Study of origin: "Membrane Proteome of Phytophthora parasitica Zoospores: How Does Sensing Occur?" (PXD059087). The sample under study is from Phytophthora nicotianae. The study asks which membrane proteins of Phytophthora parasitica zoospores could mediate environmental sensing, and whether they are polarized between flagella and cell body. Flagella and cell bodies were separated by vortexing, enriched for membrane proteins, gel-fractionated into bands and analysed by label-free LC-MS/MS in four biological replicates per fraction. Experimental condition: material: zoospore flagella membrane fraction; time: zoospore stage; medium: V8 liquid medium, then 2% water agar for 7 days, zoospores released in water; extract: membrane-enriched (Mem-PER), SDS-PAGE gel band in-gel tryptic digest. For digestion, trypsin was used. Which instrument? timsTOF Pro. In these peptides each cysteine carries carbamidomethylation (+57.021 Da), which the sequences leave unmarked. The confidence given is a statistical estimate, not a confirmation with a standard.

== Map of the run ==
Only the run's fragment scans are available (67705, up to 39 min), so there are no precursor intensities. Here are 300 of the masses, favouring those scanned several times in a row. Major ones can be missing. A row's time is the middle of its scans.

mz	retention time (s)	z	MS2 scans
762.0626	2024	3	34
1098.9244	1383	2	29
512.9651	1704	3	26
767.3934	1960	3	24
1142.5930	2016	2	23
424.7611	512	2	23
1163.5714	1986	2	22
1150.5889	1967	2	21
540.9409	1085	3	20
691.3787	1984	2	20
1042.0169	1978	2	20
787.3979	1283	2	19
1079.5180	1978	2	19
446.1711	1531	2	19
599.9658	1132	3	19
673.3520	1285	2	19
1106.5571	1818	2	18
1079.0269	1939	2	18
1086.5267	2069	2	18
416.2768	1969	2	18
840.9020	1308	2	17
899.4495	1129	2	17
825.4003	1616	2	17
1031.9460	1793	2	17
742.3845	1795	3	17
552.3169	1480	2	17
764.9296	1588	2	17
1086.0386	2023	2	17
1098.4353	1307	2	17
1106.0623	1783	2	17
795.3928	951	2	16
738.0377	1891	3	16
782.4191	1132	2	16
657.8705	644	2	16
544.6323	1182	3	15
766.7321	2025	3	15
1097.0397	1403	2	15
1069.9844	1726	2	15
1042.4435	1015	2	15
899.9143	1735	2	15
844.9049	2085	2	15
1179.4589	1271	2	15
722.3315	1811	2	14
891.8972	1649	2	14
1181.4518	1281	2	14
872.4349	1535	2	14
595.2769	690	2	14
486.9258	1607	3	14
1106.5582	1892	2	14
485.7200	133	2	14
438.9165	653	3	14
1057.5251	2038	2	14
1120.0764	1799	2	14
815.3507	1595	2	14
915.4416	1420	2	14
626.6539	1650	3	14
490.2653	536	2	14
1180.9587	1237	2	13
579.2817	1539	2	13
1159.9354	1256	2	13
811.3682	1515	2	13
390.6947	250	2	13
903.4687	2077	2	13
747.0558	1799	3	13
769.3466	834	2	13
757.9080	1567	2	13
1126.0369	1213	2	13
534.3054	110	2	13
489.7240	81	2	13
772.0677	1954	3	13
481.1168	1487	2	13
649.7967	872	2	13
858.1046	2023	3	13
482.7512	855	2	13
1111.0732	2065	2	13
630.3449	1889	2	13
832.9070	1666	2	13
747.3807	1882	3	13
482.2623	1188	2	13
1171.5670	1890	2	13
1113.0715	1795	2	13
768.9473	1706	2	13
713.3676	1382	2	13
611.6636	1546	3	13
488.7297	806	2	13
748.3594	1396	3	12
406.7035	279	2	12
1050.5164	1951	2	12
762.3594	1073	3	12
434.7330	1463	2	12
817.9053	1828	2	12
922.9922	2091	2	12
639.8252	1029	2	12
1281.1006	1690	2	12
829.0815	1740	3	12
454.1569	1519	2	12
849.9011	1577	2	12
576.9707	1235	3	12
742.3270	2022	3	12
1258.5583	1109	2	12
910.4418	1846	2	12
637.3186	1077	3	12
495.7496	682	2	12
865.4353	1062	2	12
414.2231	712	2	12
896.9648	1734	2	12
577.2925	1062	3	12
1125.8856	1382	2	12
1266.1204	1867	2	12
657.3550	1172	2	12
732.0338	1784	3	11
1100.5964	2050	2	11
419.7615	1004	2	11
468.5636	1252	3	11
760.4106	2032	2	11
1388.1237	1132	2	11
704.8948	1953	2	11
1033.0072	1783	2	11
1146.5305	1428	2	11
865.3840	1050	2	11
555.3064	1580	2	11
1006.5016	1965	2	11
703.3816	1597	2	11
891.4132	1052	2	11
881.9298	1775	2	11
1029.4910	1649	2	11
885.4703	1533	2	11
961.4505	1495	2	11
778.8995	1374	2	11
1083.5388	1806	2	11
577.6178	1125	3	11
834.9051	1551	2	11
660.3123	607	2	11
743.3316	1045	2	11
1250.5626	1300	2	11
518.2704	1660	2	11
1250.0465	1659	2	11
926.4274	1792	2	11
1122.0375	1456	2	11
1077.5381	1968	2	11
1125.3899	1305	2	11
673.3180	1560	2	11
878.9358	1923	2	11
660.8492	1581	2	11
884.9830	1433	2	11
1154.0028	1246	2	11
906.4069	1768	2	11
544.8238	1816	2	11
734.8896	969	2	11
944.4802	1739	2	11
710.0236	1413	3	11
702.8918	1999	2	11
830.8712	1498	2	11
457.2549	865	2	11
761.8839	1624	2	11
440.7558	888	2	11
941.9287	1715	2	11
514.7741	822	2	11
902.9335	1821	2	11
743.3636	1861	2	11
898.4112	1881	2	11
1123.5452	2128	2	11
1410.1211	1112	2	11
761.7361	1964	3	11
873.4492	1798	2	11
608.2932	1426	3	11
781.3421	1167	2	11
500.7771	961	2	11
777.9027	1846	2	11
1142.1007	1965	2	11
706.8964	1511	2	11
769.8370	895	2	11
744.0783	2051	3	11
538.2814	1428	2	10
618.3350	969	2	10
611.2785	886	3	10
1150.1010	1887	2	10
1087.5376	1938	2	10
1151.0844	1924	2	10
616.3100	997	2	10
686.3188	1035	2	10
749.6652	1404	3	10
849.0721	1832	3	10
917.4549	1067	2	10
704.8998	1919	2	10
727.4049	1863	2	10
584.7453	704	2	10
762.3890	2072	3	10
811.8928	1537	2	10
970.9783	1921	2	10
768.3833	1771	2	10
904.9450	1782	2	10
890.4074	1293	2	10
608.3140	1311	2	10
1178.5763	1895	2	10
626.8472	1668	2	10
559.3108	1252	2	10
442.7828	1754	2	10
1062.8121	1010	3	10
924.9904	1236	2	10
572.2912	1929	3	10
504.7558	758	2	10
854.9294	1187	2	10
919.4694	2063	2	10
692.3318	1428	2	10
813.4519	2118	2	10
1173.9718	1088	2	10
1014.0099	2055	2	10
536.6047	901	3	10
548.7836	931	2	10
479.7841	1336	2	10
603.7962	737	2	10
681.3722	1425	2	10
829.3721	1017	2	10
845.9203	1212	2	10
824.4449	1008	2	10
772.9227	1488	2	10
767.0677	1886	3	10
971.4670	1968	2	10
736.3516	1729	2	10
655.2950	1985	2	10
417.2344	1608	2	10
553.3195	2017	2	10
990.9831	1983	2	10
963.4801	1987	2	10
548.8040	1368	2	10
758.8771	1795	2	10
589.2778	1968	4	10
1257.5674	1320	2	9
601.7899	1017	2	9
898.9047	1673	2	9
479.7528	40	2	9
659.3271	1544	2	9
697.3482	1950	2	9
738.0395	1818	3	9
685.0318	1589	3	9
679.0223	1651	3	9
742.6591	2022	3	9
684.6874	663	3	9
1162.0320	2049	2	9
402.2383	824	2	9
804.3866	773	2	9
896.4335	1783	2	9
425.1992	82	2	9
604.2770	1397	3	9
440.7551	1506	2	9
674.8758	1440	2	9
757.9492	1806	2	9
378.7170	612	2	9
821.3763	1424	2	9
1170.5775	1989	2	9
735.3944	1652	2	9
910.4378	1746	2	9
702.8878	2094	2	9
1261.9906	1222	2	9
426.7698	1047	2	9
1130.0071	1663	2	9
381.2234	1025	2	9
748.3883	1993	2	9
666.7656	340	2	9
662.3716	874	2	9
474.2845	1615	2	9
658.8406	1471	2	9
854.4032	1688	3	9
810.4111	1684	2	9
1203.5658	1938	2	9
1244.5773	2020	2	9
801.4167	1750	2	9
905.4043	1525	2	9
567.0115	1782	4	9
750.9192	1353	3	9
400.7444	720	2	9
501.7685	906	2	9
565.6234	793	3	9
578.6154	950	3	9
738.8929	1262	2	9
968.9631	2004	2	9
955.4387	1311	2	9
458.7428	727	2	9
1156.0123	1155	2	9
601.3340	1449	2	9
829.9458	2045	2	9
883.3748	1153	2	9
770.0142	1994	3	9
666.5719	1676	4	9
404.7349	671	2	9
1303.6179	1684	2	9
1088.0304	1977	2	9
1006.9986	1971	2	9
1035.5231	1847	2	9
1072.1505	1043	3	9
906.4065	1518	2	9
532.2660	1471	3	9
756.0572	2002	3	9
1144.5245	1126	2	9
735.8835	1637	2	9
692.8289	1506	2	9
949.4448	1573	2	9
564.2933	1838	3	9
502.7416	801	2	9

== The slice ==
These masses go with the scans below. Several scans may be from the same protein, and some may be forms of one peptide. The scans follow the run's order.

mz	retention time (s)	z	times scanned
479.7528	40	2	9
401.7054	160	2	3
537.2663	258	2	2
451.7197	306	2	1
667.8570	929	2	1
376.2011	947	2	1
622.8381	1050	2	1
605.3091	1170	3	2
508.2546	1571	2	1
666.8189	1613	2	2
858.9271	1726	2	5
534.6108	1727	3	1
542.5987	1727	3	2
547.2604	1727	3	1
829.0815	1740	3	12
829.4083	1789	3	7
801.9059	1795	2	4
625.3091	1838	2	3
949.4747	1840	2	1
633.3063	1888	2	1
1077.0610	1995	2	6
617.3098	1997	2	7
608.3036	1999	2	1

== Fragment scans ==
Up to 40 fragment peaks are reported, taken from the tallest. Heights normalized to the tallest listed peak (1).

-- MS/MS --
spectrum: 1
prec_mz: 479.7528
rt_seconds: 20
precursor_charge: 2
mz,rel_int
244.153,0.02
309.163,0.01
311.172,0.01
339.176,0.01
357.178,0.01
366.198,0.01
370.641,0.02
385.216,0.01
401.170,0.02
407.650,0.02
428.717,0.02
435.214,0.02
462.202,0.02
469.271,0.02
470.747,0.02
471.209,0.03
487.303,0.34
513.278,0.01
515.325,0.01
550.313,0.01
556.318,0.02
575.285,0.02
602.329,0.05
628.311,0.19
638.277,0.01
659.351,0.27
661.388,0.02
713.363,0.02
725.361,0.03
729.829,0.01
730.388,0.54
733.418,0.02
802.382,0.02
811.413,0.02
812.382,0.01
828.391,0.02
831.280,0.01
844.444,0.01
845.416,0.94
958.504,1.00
Match: IDAGDPSKR (0.99)
Protein: Cytochrome b-c1 complex subunit Rieske, mitochondrial (AM587_10011233, W2M1B7)
Annotated peaks:
y4+	487.30
y4++	244.15
y5+	602.33
y6+	659.35
y7+	730.39
y8+	845.42
b4+	357.18
y7-NH3+	713.36
y8-NH3+	828.39
b7-H2O+	638.28
prec-H2O++	470.75
prec+	958.50

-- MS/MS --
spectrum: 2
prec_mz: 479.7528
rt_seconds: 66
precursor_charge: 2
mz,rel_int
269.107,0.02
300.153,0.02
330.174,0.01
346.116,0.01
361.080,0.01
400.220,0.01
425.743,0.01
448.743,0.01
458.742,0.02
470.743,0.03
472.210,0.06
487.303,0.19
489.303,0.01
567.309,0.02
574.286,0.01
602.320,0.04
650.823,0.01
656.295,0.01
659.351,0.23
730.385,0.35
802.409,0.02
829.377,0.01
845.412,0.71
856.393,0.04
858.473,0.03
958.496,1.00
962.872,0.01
Same precursor as scan 1. Shared peaks include that scan's y4+, y5+, y6+, y7+ and y8+.
Match: IDAGDPSKR (0.99)
Protein: Cytochrome b-c1 complex subunit Rieske, mitochondrial (AM587_10011233, W2M1B7)
Annotated peaks:
y4+	487.30
y5+	602.32
y6+	659.35
y6++	330.17
y7+	730.39
y8+	845.41
b3+	300.15
b5+	472.21
b7+	656.30
prec-H2O++	470.74
prec+	958.50

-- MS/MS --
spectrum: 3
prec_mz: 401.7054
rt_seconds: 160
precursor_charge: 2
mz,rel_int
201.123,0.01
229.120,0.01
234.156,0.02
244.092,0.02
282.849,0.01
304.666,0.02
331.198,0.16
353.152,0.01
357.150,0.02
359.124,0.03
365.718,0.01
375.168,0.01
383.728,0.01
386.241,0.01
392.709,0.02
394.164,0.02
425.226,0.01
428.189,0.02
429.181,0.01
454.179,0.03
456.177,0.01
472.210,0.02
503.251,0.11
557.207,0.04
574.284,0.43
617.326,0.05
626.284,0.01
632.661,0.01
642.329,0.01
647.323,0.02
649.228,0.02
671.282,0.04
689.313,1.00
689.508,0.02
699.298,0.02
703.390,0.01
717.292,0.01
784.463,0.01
Against scan 1, this peptide measures about 156.09 Da lighter. Moved by the same mass: that scan's y6+ to 503.25 (y5+ here), y7+ to 574.28 (y6+ here), y8+ to 689.31 (y7+ here).
Match: IDAGDPSK (0.98)
Protein: Cytochrome b-c1 complex subunit Rieske, mitochondrial (AM587_10011233, W2M1B7)
Annotated peaks:
y3+	331.20
y5+	503.25
y6+	574.28
y7+	689.31
b2+	229.12
b5+	472.21
a2+	201.12
DAG internal	244.09
DAGD internal	359.12

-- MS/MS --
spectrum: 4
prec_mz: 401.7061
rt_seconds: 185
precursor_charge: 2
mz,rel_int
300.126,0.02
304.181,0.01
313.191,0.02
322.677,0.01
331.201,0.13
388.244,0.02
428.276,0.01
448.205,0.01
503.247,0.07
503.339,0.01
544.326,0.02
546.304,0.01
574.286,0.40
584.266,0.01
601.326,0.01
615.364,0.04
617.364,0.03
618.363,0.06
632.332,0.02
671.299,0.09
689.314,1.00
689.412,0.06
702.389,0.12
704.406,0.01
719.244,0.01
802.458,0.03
Same precursor as scan 3 and at about the same time. Shared peaks include that scan's y3+, y5+, y6+ and y7+.
Match: IDAGDPSK (0.90)
Protein: Cytochrome b-c1 complex subunit Rieske, mitochondrial (AM587_10011233, W2M1B7)
Annotated peaks:
y3+	331.20
y5+	503.25
y6+	574.29
y7+	689.31
y3-H2O+	313.19
y7-H2O+	671.30

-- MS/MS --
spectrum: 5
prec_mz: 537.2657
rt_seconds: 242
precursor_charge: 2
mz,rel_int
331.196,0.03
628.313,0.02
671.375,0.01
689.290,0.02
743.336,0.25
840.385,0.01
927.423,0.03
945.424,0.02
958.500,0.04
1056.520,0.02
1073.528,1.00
Match: DRIDAGDPSK (0.99)
Protein: Cytochrome b-c1 complex subunit Rieske, mitochondrial (AM587_10011233, W2M1B7)
Annotated peaks:
y3+	331.20
y9+	958.50
b6+	628.31
b7+	743.34
b8+	840.39
b9+	927.42
prec+	1073.53

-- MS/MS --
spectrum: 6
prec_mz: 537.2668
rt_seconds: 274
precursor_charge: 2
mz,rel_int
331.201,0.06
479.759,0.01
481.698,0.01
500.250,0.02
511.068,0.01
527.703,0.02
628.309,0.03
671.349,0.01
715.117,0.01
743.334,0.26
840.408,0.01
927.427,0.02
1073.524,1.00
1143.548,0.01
The same precursor as scan 5. Recurring here: scan 5's b6+, b7+, b9+ and y3+.
Match: DRIDAGDPSK (0.99)
Protein: Cytochrome b-c1 complex subunit Rieske, mitochondrial (AM587_10011233, W2M1B7)
Annotated peaks:
y3+	331.20
y9++	479.76
b4+	500.25
b6+	628.31
b7+	743.33
b9+	927.43

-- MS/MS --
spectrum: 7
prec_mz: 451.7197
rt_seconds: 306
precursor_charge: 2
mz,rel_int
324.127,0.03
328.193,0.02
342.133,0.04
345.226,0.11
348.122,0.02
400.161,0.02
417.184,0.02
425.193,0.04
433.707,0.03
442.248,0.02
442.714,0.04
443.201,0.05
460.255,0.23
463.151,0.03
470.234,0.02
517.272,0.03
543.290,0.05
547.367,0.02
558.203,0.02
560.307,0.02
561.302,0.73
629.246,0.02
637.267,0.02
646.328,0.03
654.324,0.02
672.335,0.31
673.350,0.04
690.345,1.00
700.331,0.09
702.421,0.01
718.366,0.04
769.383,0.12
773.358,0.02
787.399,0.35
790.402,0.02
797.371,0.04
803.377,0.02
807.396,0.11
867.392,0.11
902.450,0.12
Match: DPETDAVR (0.99)
Protein: Cytochrome b-c1 complex subunit Rieske, mitochondrial (AM587_10011233, W2M1B7)
Annotated peaks:
y3+	345.23
y4+	460.26
y5+	561.30
y6+	690.35
y7+	787.40
b3+	342.13
b5+	558.20
b6+	629.25
y4-H2O+	442.25
y5-H2O+	543.29
y6-H2O+	672.34
y7-H2O+	769.38
prec-H2O++	442.71
prec-NH3++	443.20

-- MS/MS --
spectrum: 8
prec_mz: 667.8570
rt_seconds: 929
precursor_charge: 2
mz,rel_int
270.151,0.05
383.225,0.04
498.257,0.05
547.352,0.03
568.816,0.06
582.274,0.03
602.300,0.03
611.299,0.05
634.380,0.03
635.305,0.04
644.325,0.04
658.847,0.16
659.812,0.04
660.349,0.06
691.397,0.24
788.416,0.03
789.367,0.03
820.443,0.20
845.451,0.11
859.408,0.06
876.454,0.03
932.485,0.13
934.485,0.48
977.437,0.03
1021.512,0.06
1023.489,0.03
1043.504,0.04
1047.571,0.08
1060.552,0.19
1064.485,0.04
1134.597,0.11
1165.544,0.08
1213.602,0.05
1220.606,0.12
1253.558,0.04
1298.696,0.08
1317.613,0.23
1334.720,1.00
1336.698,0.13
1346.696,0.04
Match: LSSINEGSTVTVK (0.90)
Protein: Cytochrome b-c1 complex subunit Rieske, mitochondrial (AM587_10011233, W2M1B7)
Annotated peaks:
y5+	547.35
y6+	634.38
y7+	691.40
y8+	820.44
y9+	934.49
y10+	1047.57
y11+	1134.60
b6+	644.33
b4-H2O+	383.23
b5-NH3+	498.26
prec-H2O++	658.85
prec+	1334.72

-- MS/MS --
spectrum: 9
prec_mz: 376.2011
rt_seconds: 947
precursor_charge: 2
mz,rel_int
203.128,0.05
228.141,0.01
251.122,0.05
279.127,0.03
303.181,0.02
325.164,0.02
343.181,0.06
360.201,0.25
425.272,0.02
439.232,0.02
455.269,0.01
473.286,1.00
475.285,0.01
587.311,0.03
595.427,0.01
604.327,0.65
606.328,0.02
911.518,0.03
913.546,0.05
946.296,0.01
Match: FMLGGAR (0.99)
Protein: Cytochrome b-c1 complex subunit Rieske, mitochondrial (AM587_10011233, W2M1B7)
Annotated peaks:
y3+	303.18
y4+	360.20
y5+	473.29
y6+	604.33
a2+	251.12

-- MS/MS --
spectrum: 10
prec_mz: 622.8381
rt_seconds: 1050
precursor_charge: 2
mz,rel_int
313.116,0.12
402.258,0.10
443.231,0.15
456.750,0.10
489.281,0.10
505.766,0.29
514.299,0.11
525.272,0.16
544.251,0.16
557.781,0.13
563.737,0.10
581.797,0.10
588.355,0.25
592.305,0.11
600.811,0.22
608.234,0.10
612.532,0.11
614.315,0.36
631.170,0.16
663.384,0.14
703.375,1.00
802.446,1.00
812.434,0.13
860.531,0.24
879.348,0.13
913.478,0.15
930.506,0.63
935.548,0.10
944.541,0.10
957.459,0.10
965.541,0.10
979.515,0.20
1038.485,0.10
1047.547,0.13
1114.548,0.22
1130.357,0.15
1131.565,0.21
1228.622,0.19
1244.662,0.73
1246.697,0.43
Match: ISNQVDVSNLR (0.99)
Protein: Cytochrome b-c1 complex subunit Rieske, mitochondrial (AM587_10011233, W2M1B7)
Annotated peaks:
y4+	489.28
y5+	588.36
y6+	703.38
y7+	802.45
y8+	930.51
y10+	1131.57
b4+	443.23
b9+	957.46
y8-NH3+	913.48
y8-H2O++	456.75
y10-NH3+	1114.55
y10-NH3++	557.78
b5-NH3+	525.27
prec-NH3++	614.32
prec+	1244.66

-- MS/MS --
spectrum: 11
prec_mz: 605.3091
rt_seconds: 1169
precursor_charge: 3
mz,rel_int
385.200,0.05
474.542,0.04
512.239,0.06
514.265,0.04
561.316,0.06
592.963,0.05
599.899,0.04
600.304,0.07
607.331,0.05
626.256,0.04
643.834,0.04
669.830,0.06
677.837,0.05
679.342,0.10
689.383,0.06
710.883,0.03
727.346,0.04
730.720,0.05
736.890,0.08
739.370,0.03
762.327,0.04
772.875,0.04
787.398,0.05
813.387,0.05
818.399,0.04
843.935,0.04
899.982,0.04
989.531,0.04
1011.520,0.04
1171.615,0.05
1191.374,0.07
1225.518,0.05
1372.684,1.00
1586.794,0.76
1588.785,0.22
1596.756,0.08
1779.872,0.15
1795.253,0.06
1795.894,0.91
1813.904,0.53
Match: not identified

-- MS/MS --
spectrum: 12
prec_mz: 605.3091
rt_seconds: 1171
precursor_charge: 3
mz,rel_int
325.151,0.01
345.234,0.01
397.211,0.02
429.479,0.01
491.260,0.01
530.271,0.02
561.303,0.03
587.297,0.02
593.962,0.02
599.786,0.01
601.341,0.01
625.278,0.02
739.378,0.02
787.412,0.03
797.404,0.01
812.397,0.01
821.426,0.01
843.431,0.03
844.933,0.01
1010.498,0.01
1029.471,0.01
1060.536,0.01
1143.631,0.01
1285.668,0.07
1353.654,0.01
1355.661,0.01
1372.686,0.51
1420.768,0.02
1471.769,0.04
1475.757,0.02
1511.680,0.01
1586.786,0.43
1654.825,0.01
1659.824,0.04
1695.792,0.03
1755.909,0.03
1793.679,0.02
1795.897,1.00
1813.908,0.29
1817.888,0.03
Match: QVDVSNLRDPETDAVR (0.90)
Protein: Cytochrome b-c1 complex subunit Rieske, mitochondrial (AM587_10011233, W2M1B7)
Annotated peaks:
y5+	561.30
y11+	1285.67
y12+	1372.69
y13+	1471.77
y13+++	491.26
y14+	1586.79
y15++	843.43
y12-NH3+	1355.66
b3-H2O+	325.15
b9-NH3+	1010.50
prec+	1813.91

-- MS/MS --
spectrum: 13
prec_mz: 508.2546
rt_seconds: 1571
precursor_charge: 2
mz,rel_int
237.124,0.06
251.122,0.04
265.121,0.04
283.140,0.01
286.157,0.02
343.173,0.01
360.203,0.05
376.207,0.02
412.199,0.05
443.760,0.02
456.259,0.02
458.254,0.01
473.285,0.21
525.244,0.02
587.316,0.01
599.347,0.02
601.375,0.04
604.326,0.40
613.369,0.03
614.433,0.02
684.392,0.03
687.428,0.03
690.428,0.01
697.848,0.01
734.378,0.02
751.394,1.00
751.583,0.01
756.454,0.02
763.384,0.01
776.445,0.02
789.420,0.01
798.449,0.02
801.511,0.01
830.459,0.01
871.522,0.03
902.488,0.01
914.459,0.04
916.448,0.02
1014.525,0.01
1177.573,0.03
Relative to scan 9, the neutral mass is about 264.11 Da heavier. Shared peaks include scan 9's y4+, y5+ and y6+.
Match: TYFMLGGAR (0.99)
Protein: Cytochrome b-c1 complex subunit Rieske, mitochondrial (AM587_10011233, W2M1B7)
Annotated peaks:
y4+	360.20
y5+	473.29
y6+	604.33
y7+	751.39
y8+	914.46
b2+	265.12
y4-NH3+	343.17
y5-NH3+	456.26
a2+	237.12

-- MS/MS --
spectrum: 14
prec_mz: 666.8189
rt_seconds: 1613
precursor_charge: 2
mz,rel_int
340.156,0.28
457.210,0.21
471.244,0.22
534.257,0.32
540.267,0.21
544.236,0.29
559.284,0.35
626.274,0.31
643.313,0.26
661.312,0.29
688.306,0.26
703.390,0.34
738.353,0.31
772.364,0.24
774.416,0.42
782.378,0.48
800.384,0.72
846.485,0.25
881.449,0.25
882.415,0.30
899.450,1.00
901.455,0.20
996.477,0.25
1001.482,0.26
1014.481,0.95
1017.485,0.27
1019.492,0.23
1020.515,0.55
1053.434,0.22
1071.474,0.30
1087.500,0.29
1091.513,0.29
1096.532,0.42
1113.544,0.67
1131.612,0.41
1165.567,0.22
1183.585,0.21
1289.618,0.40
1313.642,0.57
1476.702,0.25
Match: EIDISNQVDVSN (0.99)
Protein: Cytochrome b-c1 complex subunit Rieske, mitochondrial (AM587_10011233, W2M1B7)
Annotated peaks:
y6+	661.31
b4+	471.24
b7+	800.38
b8+	899.45
b9+	1014.48
b10+	1113.54
y6-H2O+	643.31
b3-H2O+	340.16
b5-H2O+	540.27
b7-H2O+	782.38
b8-H2O+	881.45
b8-NH3+	882.42
b9-H2O+	996.48
b10-NH3+	1096.53

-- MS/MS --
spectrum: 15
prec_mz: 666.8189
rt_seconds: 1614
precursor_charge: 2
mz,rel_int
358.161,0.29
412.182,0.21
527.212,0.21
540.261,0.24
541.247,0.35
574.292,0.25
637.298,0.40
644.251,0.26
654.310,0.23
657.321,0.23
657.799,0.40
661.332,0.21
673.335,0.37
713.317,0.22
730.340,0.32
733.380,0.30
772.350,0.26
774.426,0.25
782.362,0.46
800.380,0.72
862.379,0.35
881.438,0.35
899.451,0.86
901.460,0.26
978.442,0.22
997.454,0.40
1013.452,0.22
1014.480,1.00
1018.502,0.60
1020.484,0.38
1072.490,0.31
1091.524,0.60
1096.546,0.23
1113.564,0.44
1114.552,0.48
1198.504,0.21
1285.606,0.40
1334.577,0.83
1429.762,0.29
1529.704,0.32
Same precursor as scan 14 and at about the same time. Recurring here: scan 14's b7+, b8+, b9+ and b10+.
Match: EIDISNQVDVSN (0.99)
Protein: Cytochrome b-c1 complex subunit Rieske, mitochondrial (AM587_10011233, W2M1B7)
Annotated peaks:
y8+	862.38
b3+	358.16
b7+	800.38
b8+	899.45
b9+	1014.48
b10+	1113.56
y10-H2O+	1072.49
b5-H2O+	540.26
b6-H2O+	654.31
b7-H2O+	782.36
b8-H2O+	881.44
b9-NH3+	997.45

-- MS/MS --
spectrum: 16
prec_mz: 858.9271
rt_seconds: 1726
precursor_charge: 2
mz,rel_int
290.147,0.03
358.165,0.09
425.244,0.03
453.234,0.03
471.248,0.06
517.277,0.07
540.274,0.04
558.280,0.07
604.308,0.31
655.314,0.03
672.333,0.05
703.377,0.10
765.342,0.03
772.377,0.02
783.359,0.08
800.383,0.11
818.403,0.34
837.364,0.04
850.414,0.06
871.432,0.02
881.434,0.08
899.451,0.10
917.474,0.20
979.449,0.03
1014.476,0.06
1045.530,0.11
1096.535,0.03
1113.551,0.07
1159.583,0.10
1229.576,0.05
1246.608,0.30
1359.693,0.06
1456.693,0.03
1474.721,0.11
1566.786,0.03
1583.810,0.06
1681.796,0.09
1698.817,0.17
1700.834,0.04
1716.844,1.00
Against scan 14, the neutral mass is about 384.22 Da heavier. Recurring here: that scan's b4+, b7+, b8+, b9+ and b10+. Moved by the same mass: that scan's y6+ to 1045.53 (y9+ here).
Match: EIDISNQVDVSNLRD (0.99)
Protein: Cytochrome b-c1 complex subunit Rieske, mitochondrial (AM587_10011233, W2M1B7)
Annotated peaks:
y2+	290.15
y4+	517.28
y5+	604.31
y6+	703.38
y7+	818.40
y8+	917.47
y9+	1045.53
y10+	1159.58
y11+	1246.61
y12+	1359.69
y13+	1474.72
b3+	358.17
b4+	471.25
b5+	558.28
b7+	800.38
b8+	899.45
b9+	1014.48
b10+	1113.55
b14+	1583.81
y11-NH3+	1229.58
b4-H2O+	453.23
b5-H2O+	540.27
b7-NH3+	783.36
b8-H2O+	881.43
b14-NH3+	1566.79
prec-NH3++	850.41
prec+	1716.84

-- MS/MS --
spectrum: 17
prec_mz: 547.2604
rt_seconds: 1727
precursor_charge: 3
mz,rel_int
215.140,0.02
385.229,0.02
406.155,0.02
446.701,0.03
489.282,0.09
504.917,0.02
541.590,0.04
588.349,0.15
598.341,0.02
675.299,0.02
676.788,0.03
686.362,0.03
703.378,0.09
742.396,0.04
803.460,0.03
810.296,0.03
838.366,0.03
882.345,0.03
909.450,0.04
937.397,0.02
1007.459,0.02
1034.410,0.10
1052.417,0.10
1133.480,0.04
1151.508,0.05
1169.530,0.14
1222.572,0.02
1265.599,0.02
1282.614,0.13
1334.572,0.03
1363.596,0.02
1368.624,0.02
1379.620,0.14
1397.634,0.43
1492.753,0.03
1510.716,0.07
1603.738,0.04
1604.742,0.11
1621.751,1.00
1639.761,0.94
Match: unidentified

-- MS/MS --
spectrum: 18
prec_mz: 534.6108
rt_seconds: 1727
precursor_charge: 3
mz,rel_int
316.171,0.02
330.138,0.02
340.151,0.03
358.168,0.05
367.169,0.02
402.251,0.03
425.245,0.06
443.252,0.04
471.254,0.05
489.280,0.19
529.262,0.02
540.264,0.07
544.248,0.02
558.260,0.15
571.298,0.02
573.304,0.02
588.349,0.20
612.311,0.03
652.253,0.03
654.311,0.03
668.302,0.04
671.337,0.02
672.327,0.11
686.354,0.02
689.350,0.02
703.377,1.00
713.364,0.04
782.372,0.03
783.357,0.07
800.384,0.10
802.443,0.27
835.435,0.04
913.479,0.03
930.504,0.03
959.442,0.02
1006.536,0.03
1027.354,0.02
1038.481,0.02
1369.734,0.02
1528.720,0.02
Relative to scan 16, this peptide measures about 115.03 Da lighter. The peaks in common include scan 16's b3+, b4+ and b7+. Shifted by that mass: scan 16's y4+ to 402.25 (y3+ here), y5+ to 489.28 (y4+ here), y6+ to 588.35 (y5+ here), y7+ to 703.38 (y6+ here), y8+ to 802.44 (y7+ here).
Match: EIDISNQVDVSNLR (0.99)
Protein: Cytochrome b-c1 complex subunit Rieske, mitochondrial (AM587_10011233, W2M1B7)
Annotated peaks:
y3+	402.25
y4+	489.28
y5+	588.35
y6+	703.38
y7+	802.44
y8+	930.50
b3+	358.17
b4+	471.25
b6+	672.33
b7+	800.38
y6-NH3+	686.35
y8-NH3+	913.48
y12-H2O++	671.34
b3-H2O+	340.15
b5-H2O+	540.26
b6-H2O+	654.31
b7-H2O+	782.37
b7-NH3+	783.36
a4+	443.25

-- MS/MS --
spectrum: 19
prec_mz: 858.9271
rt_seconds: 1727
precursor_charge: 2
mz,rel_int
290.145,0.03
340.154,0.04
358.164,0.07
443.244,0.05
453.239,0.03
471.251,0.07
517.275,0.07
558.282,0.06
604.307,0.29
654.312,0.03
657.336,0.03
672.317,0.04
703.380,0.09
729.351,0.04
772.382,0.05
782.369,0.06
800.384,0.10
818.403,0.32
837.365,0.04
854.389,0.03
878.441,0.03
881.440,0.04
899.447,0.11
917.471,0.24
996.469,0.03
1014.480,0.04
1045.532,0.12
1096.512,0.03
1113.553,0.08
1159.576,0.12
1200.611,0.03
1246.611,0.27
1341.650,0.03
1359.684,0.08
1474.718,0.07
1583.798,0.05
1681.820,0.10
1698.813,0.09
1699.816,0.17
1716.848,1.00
Same precursor as scan 16 and at about the same time. Shared peaks include scan 16's y6+, y7+, y8+, y9+, y10+, y11+, y12+ and y13+.
Match: EIDISNQVDVSNLRD (0.99)
Protein: Cytochrome b-c1 complex subunit Rieske, mitochondrial (AM587_10011233, W2M1B7)
Annotated peaks:
y2+	290.15
y4+	517.28
y5+	604.31
y6+	703.38
y7+	818.40
y8+	917.47
y9+	1045.53
y10+	1159.58
y11+	1246.61
y12+	1359.68
y13+	1474.72
b3+	358.16
b4+	471.25
b5+	558.28
b6+	672.32
b7+	800.38
b8+	899.45
b9+	1014.48
b10+	1113.55
b14+	1583.80
y13-NH3++	729.35
b3-H2O+	340.15
b4-H2O+	453.24
b6-H2O+	654.31
b7-H2O+	782.37
b8-H2O+	881.44
b9-H2O+	996.47
b10-NH3+	1096.51
a7+	772.38
prec+	1716.85

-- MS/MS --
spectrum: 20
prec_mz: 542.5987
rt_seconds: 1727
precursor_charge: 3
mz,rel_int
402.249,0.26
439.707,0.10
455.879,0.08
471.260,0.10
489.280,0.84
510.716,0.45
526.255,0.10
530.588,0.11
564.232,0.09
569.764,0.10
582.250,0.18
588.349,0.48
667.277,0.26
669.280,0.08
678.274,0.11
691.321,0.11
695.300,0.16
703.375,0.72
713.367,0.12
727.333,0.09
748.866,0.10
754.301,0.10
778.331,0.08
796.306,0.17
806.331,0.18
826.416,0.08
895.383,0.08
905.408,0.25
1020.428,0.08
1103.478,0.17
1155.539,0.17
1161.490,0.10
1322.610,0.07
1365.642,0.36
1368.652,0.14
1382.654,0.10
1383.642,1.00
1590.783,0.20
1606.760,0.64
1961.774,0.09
Relative to scan 18, the neutral mass is about 23.96 Da heavier. Recurring here: that scan's y3+, y4+ and y5+. Shifted by that mass: that scan's y6+ to 727.33, y7+ to 826.42.
Match: EIDISNQVDVSNLR plus an aluminium ion in place of three protons (+23.958 Da), site not determined (0.90)
Protein: Cytochrome b-c1 complex subunit Rieske, mitochondrial (AM587_10011233, W2M1B7)
Annotated peaks:
y3+	402.25
y4+	489.28
y5+	588.35
y6+	727.33
y7+	826.42
y10+	1155.54
y12+	1383.64
y13++	748.87
y10-NH3++	569.76
y12-H2O+	1365.64
b9-H2O+	1020.43

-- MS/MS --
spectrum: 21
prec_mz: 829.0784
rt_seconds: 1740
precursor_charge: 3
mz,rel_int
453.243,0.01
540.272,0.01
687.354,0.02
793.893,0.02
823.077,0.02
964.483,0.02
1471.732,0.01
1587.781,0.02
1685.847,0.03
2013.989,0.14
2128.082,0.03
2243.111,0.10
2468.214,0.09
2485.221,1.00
Relative to scan 16, this peptide measures about 768.37 Da heavier. Moved by the same mass: that scan's y6+ to 1471.73 (y13+ here), y8+ to 1685.85 (y15+ here), y12+ to 2128.08 (y19+ here), y13+ to 2243.11 (y20+ here).
Match: EIDISNQVDVSNLRDPETDAVR (0.90)
Protein: Cytochrome b-c1 complex subunit Rieske, mitochondrial (AM587_10011233, W2M1B7)
Annotated peaks:
y13+	1471.73
y14++	793.89
y15+	1685.85
y17++	964.48
y19+	2128.08
y20+	2243.11
b4-H2O+	453.24
b5-H2O+	540.27
prec-H2O+++	823.08
prec+	2485.22

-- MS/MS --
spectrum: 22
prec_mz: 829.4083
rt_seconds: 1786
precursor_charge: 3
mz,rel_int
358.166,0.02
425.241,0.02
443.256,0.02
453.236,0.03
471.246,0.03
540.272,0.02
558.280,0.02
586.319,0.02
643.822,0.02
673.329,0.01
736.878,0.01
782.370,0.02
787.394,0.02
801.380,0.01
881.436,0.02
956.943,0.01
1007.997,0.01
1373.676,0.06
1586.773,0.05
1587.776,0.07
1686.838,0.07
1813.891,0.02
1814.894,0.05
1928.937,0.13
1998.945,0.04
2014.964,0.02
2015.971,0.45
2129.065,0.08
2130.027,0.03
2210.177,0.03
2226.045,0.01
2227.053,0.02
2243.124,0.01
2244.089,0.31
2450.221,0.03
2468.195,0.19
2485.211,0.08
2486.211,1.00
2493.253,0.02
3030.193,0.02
Compared with scan 21, the neutral mass is about 0.99 Da heavier. Shifted by that mass: scan 21's y15+ to 1686.84, y19+ to 2129.07, y20+ to 2244.09.
Match: EIDISNQVDVSN[+0.9840]LRDPETDAVR (0.98)
Protein: Cytochrome b-c1 complex subunit Rieske, mitochondrial (AM587_10011233, W2M1B7)
Annotated peaks:
y7+	787.39
y10++	586.32
y11++	643.82
y12+	1373.68
y13++	736.88
y14+	1587.78
y15+	1686.84
y16+	1814.89
y17+	1928.94
y18+	2015.97
y19+	2129.07
y20+	2244.09
b3+	358.17
b4+	471.25
b5+	558.28
y6-NH3+	673.33
y18-NH3+	1998.95
y20-H2O+	2226.05
y20-NH3+	2227.05
b4-H2O+	453.24
b5-H2O+	540.27
b7-H2O+	782.37
b8-H2O+	881.44
a4+	443.26
prec+	2486.21

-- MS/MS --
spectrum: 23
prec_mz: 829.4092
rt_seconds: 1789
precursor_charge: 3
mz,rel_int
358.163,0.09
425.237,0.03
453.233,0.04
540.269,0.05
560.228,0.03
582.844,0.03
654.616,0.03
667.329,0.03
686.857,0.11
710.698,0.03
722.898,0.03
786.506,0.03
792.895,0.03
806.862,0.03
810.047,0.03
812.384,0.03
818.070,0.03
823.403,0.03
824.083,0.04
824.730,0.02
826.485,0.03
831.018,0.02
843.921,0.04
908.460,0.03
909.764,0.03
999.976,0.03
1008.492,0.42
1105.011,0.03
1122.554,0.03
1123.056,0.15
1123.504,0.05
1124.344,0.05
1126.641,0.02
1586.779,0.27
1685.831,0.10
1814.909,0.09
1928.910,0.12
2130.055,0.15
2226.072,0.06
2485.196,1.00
Match: EIDISNQ[+0.9840]VDVSNLRDPETDAVR (0.45) / EIDISN[+0.9840]QVDVSNLRDPETDAVR (0.15) / EIDISNQVDVSN[+0.9840]LRDPETDAVR (0.05)
Same sequence; the site is what is uncertain.
Protein: Cytochrome b-c1 complex subunit Rieske, mitochondrial (AM587_10011233, W2M1B7), if the peptide is right
Annotated peaks (best match):
y12++	686.86
y14+	1586.78
y15+	1685.83
y16+	1814.91
y17+	1928.91
y18++	1008.49
y20++	1122.55
b3+	358.16
b14++	792.90
y18-NH3++	999.98
y20-H2O+	2226.07
b4-H2O+	453.23
b5-H2O+	540.27
prec-H2O+++	823.40

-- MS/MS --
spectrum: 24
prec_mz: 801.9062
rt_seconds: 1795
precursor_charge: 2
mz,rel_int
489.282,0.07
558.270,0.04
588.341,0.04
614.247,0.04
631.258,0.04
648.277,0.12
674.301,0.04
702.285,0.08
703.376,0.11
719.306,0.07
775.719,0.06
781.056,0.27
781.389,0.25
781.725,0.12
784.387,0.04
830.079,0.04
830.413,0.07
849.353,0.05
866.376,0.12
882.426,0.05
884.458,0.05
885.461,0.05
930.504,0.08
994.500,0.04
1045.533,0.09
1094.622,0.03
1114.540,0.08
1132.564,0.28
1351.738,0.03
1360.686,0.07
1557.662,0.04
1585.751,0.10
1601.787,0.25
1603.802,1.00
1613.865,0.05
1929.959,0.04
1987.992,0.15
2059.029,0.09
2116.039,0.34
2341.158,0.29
Compared with scan 18, the neutral mass is about 0.99 Da heavier. Shared peaks include scan 18's y4+, y5+, y6+ and y8+.
Match: EIDISN[+0.9840]QVDVSNLR (0.98)
Protein: Cytochrome b-c1 complex subunit Rieske, mitochondrial (AM587_10011233, W2M1B7)
Annotated peaks:
y4+	489.28
y5+	588.34
y6+	703.38
y8+	930.50
y9+	1045.53
y10+	1132.56
y12+	1360.69
b5+	558.27
b10+	1114.54
b8-H2O+	882.43

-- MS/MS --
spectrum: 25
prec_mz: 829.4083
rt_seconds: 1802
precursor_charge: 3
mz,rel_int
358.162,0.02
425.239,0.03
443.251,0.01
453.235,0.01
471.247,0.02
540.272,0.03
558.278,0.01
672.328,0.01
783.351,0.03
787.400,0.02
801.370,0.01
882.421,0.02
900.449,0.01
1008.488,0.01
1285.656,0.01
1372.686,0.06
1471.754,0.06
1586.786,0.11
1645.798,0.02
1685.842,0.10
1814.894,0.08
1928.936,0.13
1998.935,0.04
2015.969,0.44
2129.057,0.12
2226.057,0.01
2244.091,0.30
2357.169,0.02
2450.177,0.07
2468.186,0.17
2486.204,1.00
Same precursor as scan 22 and at about the same time. A modification may sit on another residue here, which would move the fragments between the two sites. Shared peaks include that scan's b4+, b5+, y7+, y16+, y17+, y18+, y19+ and y20+.
Match: EIDISNQ[+0.9840]VDVSNLRDPETDAVR (0.80) / EIDISN[+0.9840]QVDVSNLRDPETDAVR (0.15)
Same sequence; the site is what is uncertain.
Protein: Cytochrome b-c1 complex subunit Rieske, mitochondrial (AM587_10011233, W2M1B7)
Annotated peaks (best match):
y7+	787.40
y11+	1285.66
y12+	1372.69
y13+	1471.75
y14+	1586.79
y15+	1685.84
y16+	1814.89
y17+	1928.94
y18+	2015.97
y18++	1008.49
y19+	2129.06
y20+	2244.09
y21+	2357.17
b3+	358.16
b4+	471.25
b5+	558.28
b6+	672.33
b7+	801.37
y18-NH3+	1998.94
y20-H2O+	2226.06
b4-H2O+	453.24
b5-H2O+	540.27
b7-H2O+	783.35
b8-H2O+	882.42
a4+	443.25
prec+	2486.20

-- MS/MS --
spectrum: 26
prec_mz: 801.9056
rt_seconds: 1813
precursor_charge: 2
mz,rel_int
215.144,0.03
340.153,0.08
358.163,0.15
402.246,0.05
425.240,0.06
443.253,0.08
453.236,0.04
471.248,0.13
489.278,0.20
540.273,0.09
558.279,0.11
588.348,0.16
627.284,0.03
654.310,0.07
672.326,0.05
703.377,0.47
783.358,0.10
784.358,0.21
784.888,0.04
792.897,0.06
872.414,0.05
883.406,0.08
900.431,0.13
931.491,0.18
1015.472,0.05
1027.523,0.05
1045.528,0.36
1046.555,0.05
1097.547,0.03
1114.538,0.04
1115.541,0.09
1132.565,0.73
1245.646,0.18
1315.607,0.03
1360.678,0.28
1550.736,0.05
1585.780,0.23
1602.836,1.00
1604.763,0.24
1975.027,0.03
The same precursor as scan 24 and at about the same time. A modification may sit on another residue here, which would move the fragments between the two sites. Shared peaks include scan 24's b5+, b10+, y4+, y5+, y6+, y9+, y10+ and y12+.
Match: EIDISNQ[+0.9840]VDVSNLR (0.95)
Protein: Cytochrome b-c1 complex subunit Rieske, mitochondrial (AM587_10011233, W2M1B7)
Annotated peaks:
y3+	402.25
y4+	489.28
y5+	588.35
y6+	703.38
y8+	931.49
y9+	1045.53
y10+	1132.57
y11+	1245.65
y12+	1360.68
b3+	358.16
b4+	471.25
b5+	558.28
b6+	672.33
b8+	900.43
b9+	1015.47
b10+	1114.54
b12+	1315.61
y9-H2O+	1027.52
y10-NH3+	1115.54
b3-H2O+	340.15
b4-H2O+	453.24
b5-H2O+	540.27
b6-H2O+	654.31
b7-H2O+	783.36
b8-NH3+	883.41
a4+	443.25
prec-H2O++	792.90

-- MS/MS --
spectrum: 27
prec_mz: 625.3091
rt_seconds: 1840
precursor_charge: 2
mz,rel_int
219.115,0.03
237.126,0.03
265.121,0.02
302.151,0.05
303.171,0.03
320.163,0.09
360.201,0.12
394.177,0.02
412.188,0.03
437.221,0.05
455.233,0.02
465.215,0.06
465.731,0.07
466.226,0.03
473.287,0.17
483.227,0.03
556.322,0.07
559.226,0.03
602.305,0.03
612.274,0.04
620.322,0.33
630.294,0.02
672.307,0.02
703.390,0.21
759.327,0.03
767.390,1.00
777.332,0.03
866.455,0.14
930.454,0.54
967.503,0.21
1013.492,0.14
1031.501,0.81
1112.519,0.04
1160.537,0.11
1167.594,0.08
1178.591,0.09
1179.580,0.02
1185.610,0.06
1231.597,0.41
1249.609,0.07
Match: AFTYFM[+15.9949]LGGAR (0.99)
Protein: Cytochrome b-c1 complex subunit Rieske, mitochondrial (AM587_10011233, W2M1B7)
Annotated peaks:
y4+	360.20
y5+	473.29
y6+	620.32
y7+	767.39
y8+	930.45
y8++	465.73
y9+	1031.50
b2+	219.12
b3+	320.16
b4+	483.23
b5+	630.29
b6+	777.33
y6-CH4SO+	556.32
y7-CH4SO+	703.39
y8-CH4SO+	866.46
y9-CH4SO+	967.50
y9-H2O+	1013.49
b3-H2O+	302.15
b4-H2O+	465.22
b6-H2O+	759.33
a4+	455.23
a5+	602.31
prec+	1249.61
TY-CO internal	237.13
TY internal	265.12
FTY-H2O internal	394.18
FTY internal	412.19
TYFM[+15.9949] internal	559.23

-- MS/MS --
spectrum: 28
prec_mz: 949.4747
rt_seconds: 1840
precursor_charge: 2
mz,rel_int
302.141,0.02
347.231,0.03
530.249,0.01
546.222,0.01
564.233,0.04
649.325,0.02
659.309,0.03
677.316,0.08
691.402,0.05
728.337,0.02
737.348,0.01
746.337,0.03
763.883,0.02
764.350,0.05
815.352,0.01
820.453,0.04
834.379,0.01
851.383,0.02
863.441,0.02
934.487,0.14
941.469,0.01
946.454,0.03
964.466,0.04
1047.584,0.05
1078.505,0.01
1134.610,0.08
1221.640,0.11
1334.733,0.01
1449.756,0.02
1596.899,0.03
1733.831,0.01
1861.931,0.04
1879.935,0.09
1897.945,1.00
Against scan 8, this peptide measures about 563.24 Da heavier. The peaks in common include scan 8's y7+, y8+, y9+, y10+ and y11+.
Match: TAEFDLSSINEGSTVTVK (0.99)
Protein: Cytochrome b-c1 complex subunit Rieske, mitochondrial (AM587_10011233, W2M1B7)
Annotated peaks:
y3+	347.23
y7+	691.40
y8+	820.45
y9+	934.49
y10+	1047.58
y11+	1134.61
y12+	1221.64
y13+	1334.73
y14+	1449.76
y16++	863.44
b3+	302.14
b5+	564.23
b6+	677.32
b7+	764.35
b8+	851.38
b9+	964.47
b10+	1078.51
b5-H2O+	546.22
b6-H2O+	659.31
b7-H2O+	746.34
b9-H2O+	946.45
b17-H2O+	1733.83
a6+	649.33
prec+	1897.95

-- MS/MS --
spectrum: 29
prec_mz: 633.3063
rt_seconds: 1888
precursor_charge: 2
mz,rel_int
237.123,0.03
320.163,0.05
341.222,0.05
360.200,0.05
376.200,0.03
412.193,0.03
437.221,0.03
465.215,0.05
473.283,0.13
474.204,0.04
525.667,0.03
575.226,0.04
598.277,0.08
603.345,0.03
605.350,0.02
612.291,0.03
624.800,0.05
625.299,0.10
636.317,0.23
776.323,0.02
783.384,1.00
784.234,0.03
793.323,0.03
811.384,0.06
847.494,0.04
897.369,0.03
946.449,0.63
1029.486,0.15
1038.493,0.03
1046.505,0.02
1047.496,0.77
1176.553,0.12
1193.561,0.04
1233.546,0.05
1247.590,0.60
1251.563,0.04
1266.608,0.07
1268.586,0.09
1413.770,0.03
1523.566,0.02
Compared with scan 27, this peptide measures about 15.99 Da heavier. The peaks in common include scan 27's b3+, y4+ and y5+. Moved by the same mass: that scan's b6+ to 793.32, y6+ to 636.32, y7+ to 783.38, y8+ to 946.45, y9+ to 1047.50.
Match: AFTYFM[+31.9898]LGGAR (0.90)
Protein: Cytochrome b-c1 complex subunit Rieske, mitochondrial (AM587_10011233, W2M1B7)
Annotated peaks:
y4+	360.20
y5+	473.28
y6+	636.32
y7+	783.38
y8+	946.45
y9+	1047.50
b3+	320.16
b6+	793.32
y9-H2O+	1029.49
y10-H2O+	1176.55
b4-H2O+	465.22
b5-H2O+	612.29

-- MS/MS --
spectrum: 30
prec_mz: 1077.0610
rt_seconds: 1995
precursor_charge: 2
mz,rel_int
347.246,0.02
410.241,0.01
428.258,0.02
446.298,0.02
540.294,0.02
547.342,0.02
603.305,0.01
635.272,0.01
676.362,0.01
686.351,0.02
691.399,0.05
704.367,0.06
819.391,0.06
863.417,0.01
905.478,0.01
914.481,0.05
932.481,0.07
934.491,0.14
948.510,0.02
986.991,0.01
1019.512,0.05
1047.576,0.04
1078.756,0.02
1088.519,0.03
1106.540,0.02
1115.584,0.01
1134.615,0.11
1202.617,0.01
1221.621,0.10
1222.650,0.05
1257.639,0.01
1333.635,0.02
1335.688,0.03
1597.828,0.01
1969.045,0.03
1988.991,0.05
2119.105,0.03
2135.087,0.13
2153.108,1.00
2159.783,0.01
Against scan 28, the neutral mass is about 255.17 Da heavier. The peaks in common include scan 28's y7+, y9+, y10+, y11+ and y12+. Moved by the same mass: that scan's b5+ to 819.39 (b8+ here), b6+ to 932.48 (b9+ here), b7+ to 1019.51 (b10+ here), b8+ to 1106.54 (b11+ here).
Match: ALATAEFDLSSINEGSTVTVK (0.99)
Protein: Cytochrome b-c1 complex subunit Rieske, mitochondrial (AM587_10011233, W2M1B7)
Annotated peaks:
y4+	446.30
y5+	547.34
y7+	691.40
y9+	934.49
y10+	1047.58
y11+	1134.62
y12+	1221.62
y16++	863.42
b5+	428.26
b7+	704.37
b8+	819.39
b9+	932.48
b10+	1019.51
b11+	1106.54
b5-H2O+	410.24
b7-H2O+	686.35
b9-H2O+	914.48
b11-H2O+	1088.52
b20-H2O+	1988.99
prec+	2153.11

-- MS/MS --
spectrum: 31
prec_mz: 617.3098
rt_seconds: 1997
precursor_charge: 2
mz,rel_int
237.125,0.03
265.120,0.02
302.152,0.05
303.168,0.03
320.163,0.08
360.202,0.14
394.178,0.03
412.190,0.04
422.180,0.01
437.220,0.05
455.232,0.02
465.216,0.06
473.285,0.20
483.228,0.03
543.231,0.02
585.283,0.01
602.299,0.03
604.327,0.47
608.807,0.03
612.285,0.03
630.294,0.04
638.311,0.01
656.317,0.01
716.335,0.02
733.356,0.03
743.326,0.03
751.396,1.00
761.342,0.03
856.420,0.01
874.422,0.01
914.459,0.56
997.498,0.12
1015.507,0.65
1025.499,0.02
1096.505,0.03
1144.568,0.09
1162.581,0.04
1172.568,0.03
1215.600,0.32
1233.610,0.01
Relative to scan 27, the neutral mass is about 16.00 Da lighter. The peaks in common include scan 27's b3+, b4+, b5+, y4+ and y5+. Shifted by that mass: that scan's b6+ to 761.34, y6+ to 604.33, y7+ to 751.40, y8+ to 914.46, y9+ to 1015.51.
Match: AFTYFMLGGAR (0.99)
Protein: Cytochrome b-c1 complex subunit Rieske, mitochondrial (AM587_10011233, W2M1B7)
Annotated peaks:
y4+	360.20
y5+	473.29
y6+	604.33
y7+	751.40
y8+	914.46
y9+	1015.51
y10+	1162.58
b3+	320.16
b4+	483.23
b5+	630.29
b6+	761.34
b7+	874.42
y9-H2O+	997.50
y10-H2O+	1144.57
b3-H2O+	302.15
b4-H2O+	465.22
b5-H2O+	612.29
b6-H2O+	743.33
b7-H2O+	856.42
a4+	455.23
a5+	602.30
prec+	1233.61
TY-CO internal	237.13
TY internal	265.12
FTY-H2O internal	394.18
FTY internal	412.19
TYFM internal	543.23

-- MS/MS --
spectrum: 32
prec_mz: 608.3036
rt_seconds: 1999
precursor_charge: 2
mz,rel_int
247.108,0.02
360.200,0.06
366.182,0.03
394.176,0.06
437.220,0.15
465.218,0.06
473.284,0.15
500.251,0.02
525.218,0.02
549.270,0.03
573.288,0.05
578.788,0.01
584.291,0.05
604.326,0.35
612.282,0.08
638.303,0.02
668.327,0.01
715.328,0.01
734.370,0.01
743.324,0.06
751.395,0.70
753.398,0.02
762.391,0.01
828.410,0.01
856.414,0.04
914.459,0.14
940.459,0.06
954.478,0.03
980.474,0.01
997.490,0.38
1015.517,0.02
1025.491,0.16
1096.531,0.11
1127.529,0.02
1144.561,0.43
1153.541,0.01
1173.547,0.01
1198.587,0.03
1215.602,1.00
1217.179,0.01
Relative to scan 31, this peptide measures about 18.01 Da lighter. The peaks in common include scan 31's y4+, y5+, y6+, y7+ and y8+. Shifted by that mass: that scan's b4+ to 465.22, b5+ to 612.28, b6+ to 743.32, b7+ to 856.41, y9+ to 997.49.
Match: AFT[-18.0106]YFMLGGAR (0.90)
Protein: Cytochrome b-c1 complex subunit Rieske, mitochondrial (AM587_10011233, W2M1B7)
Annotated peaks:
y4+	360.20
y5+	473.28
y6+	604.33
y7+	751.40
y8+	914.46
y9+	997.49
y10+	1144.56
b4+	465.22
b5+	612.28
b6+	743.32
b7+	856.41
y7-NH3+	734.37
y9-NH3+	980.47
y10-NH3+	1127.53
a4+	437.22
a5+	584.29
a6+	715.33
a7+	828.41
prec+	1215.60
T[-18.0106]Y internal	247.11
FT[-18.0106]Y internal	394.18
T[-18.0106]YFM internal	525.22

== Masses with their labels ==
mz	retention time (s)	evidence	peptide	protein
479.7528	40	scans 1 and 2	IDAGDPSKR	Cytochrome b-c1 complex subunit Rieske, mitochondrial (W2M1B7)
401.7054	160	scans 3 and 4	IDAGDPSK	Cytochrome b-c1 complex subunit Rieske, mitochondrial (W2M1B7)
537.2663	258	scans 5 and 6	DRIDAGDPSK	Cytochrome b-c1 complex subunit Rieske, mitochondrial (W2M1B7)
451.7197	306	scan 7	DPETDAVR	Cytochrome b-c1 complex subunit Rieske, mitochondrial (W2M1B7)
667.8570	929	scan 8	LSSINEGSTVTVK	Cytochrome b-c1 complex subunit Rieske, mitochondrial (W2M1B7)
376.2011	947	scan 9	FMLGGAR	Cytochrome b-c1 complex subunit Rieske, mitochondrial (W2M1B7)
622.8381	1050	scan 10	ISNQVDVSNLR	Cytochrome b-c1 complex subunit Rieske, mitochondrial (W2M1B7)
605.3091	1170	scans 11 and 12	QVDVSNLRDPETDAVR	Cytochrome b-c1 complex subunit Rieske, mitochondrial (W2M1B7)
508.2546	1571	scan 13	TYFMLGGAR	Cytochrome b-c1 complex subunit Rieske, mitochondrial (W2M1B7)
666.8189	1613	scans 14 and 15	EIDISNQVDVSN	Cytochrome b-c1 complex subunit Rieske, mitochondrial (W2M1B7)
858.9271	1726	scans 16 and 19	EIDISNQVDVSNLRD	Cytochrome b-c1 complex subunit Rieske, mitochondrial (W2M1B7)
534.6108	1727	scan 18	EIDISNQVDVSNLR	Cytochrome b-c1 complex subunit Rieske, mitochondrial (W2M1B7)
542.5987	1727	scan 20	EIDISNQVDVSNLR plus an aluminium ion in place of three protons (+23.958 Da), site not determined	Cytochrome b-c1 complex subunit Rieske, mitochondrial (W2M1B7)
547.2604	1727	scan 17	unassigned	-
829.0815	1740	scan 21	EIDISNQVDVSNLRDPETDAVR	Cytochrome b-c1 complex subunit Rieske, mitochondrial (W2M1B7)
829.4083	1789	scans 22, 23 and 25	EIDISNQVDVSN[+0.9840]LRDPETDAVR	Cytochrome b-c1 complex subunit Rieske, mitochondrial (W2M1B7)
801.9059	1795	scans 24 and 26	EIDISN[+0.9840]QVDVSNLR	Cytochrome b-c1 complex subunit Rieske, mitochondrial (W2M1B7)
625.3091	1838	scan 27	AFTYFM[+15.9949]LGGAR	Cytochrome b-c1 complex subunit Rieske, mitochondrial (W2M1B7)
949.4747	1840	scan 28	TAEFDLSSINEGSTVTVK	Cytochrome b-c1 complex subunit Rieske, mitochondrial (W2M1B7)
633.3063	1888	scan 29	AFTYFM[+31.9898]LGGAR	Cytochrome b-c1 complex subunit Rieske, mitochondrial (W2M1B7)
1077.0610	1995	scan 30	ALATAEFDLSSINEGSTVTVK	Cytochrome b-c1 complex subunit Rieske, mitochondrial (W2M1B7)
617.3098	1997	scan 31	AFTYFMLGGAR	Cytochrome b-c1 complex subunit Rieske, mitochondrial (W2M1B7)
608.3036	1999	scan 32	AFT[-18.0106]YFMLGGAR	Cytochrome b-c1 complex subunit Rieske, mitochondrial (W2M1B7)

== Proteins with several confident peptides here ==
- Scans 1, 2, 3, 4, 5, 6, 7, 8, 9, 10, 12, 13, 14, 15, 16, 18, 19, 20, 21, 22, 24, 25, 26, 27, 28, 29, 30, 31 and 32: 16 peptides of Cytochrome b-c1 complex subunit Rieske, mitochondrial (AM587_10011233, W2M1B7). These scans cover residues 42-63, 89-109 and 124-145 of its 215 residues. Scan 23 may belong here too.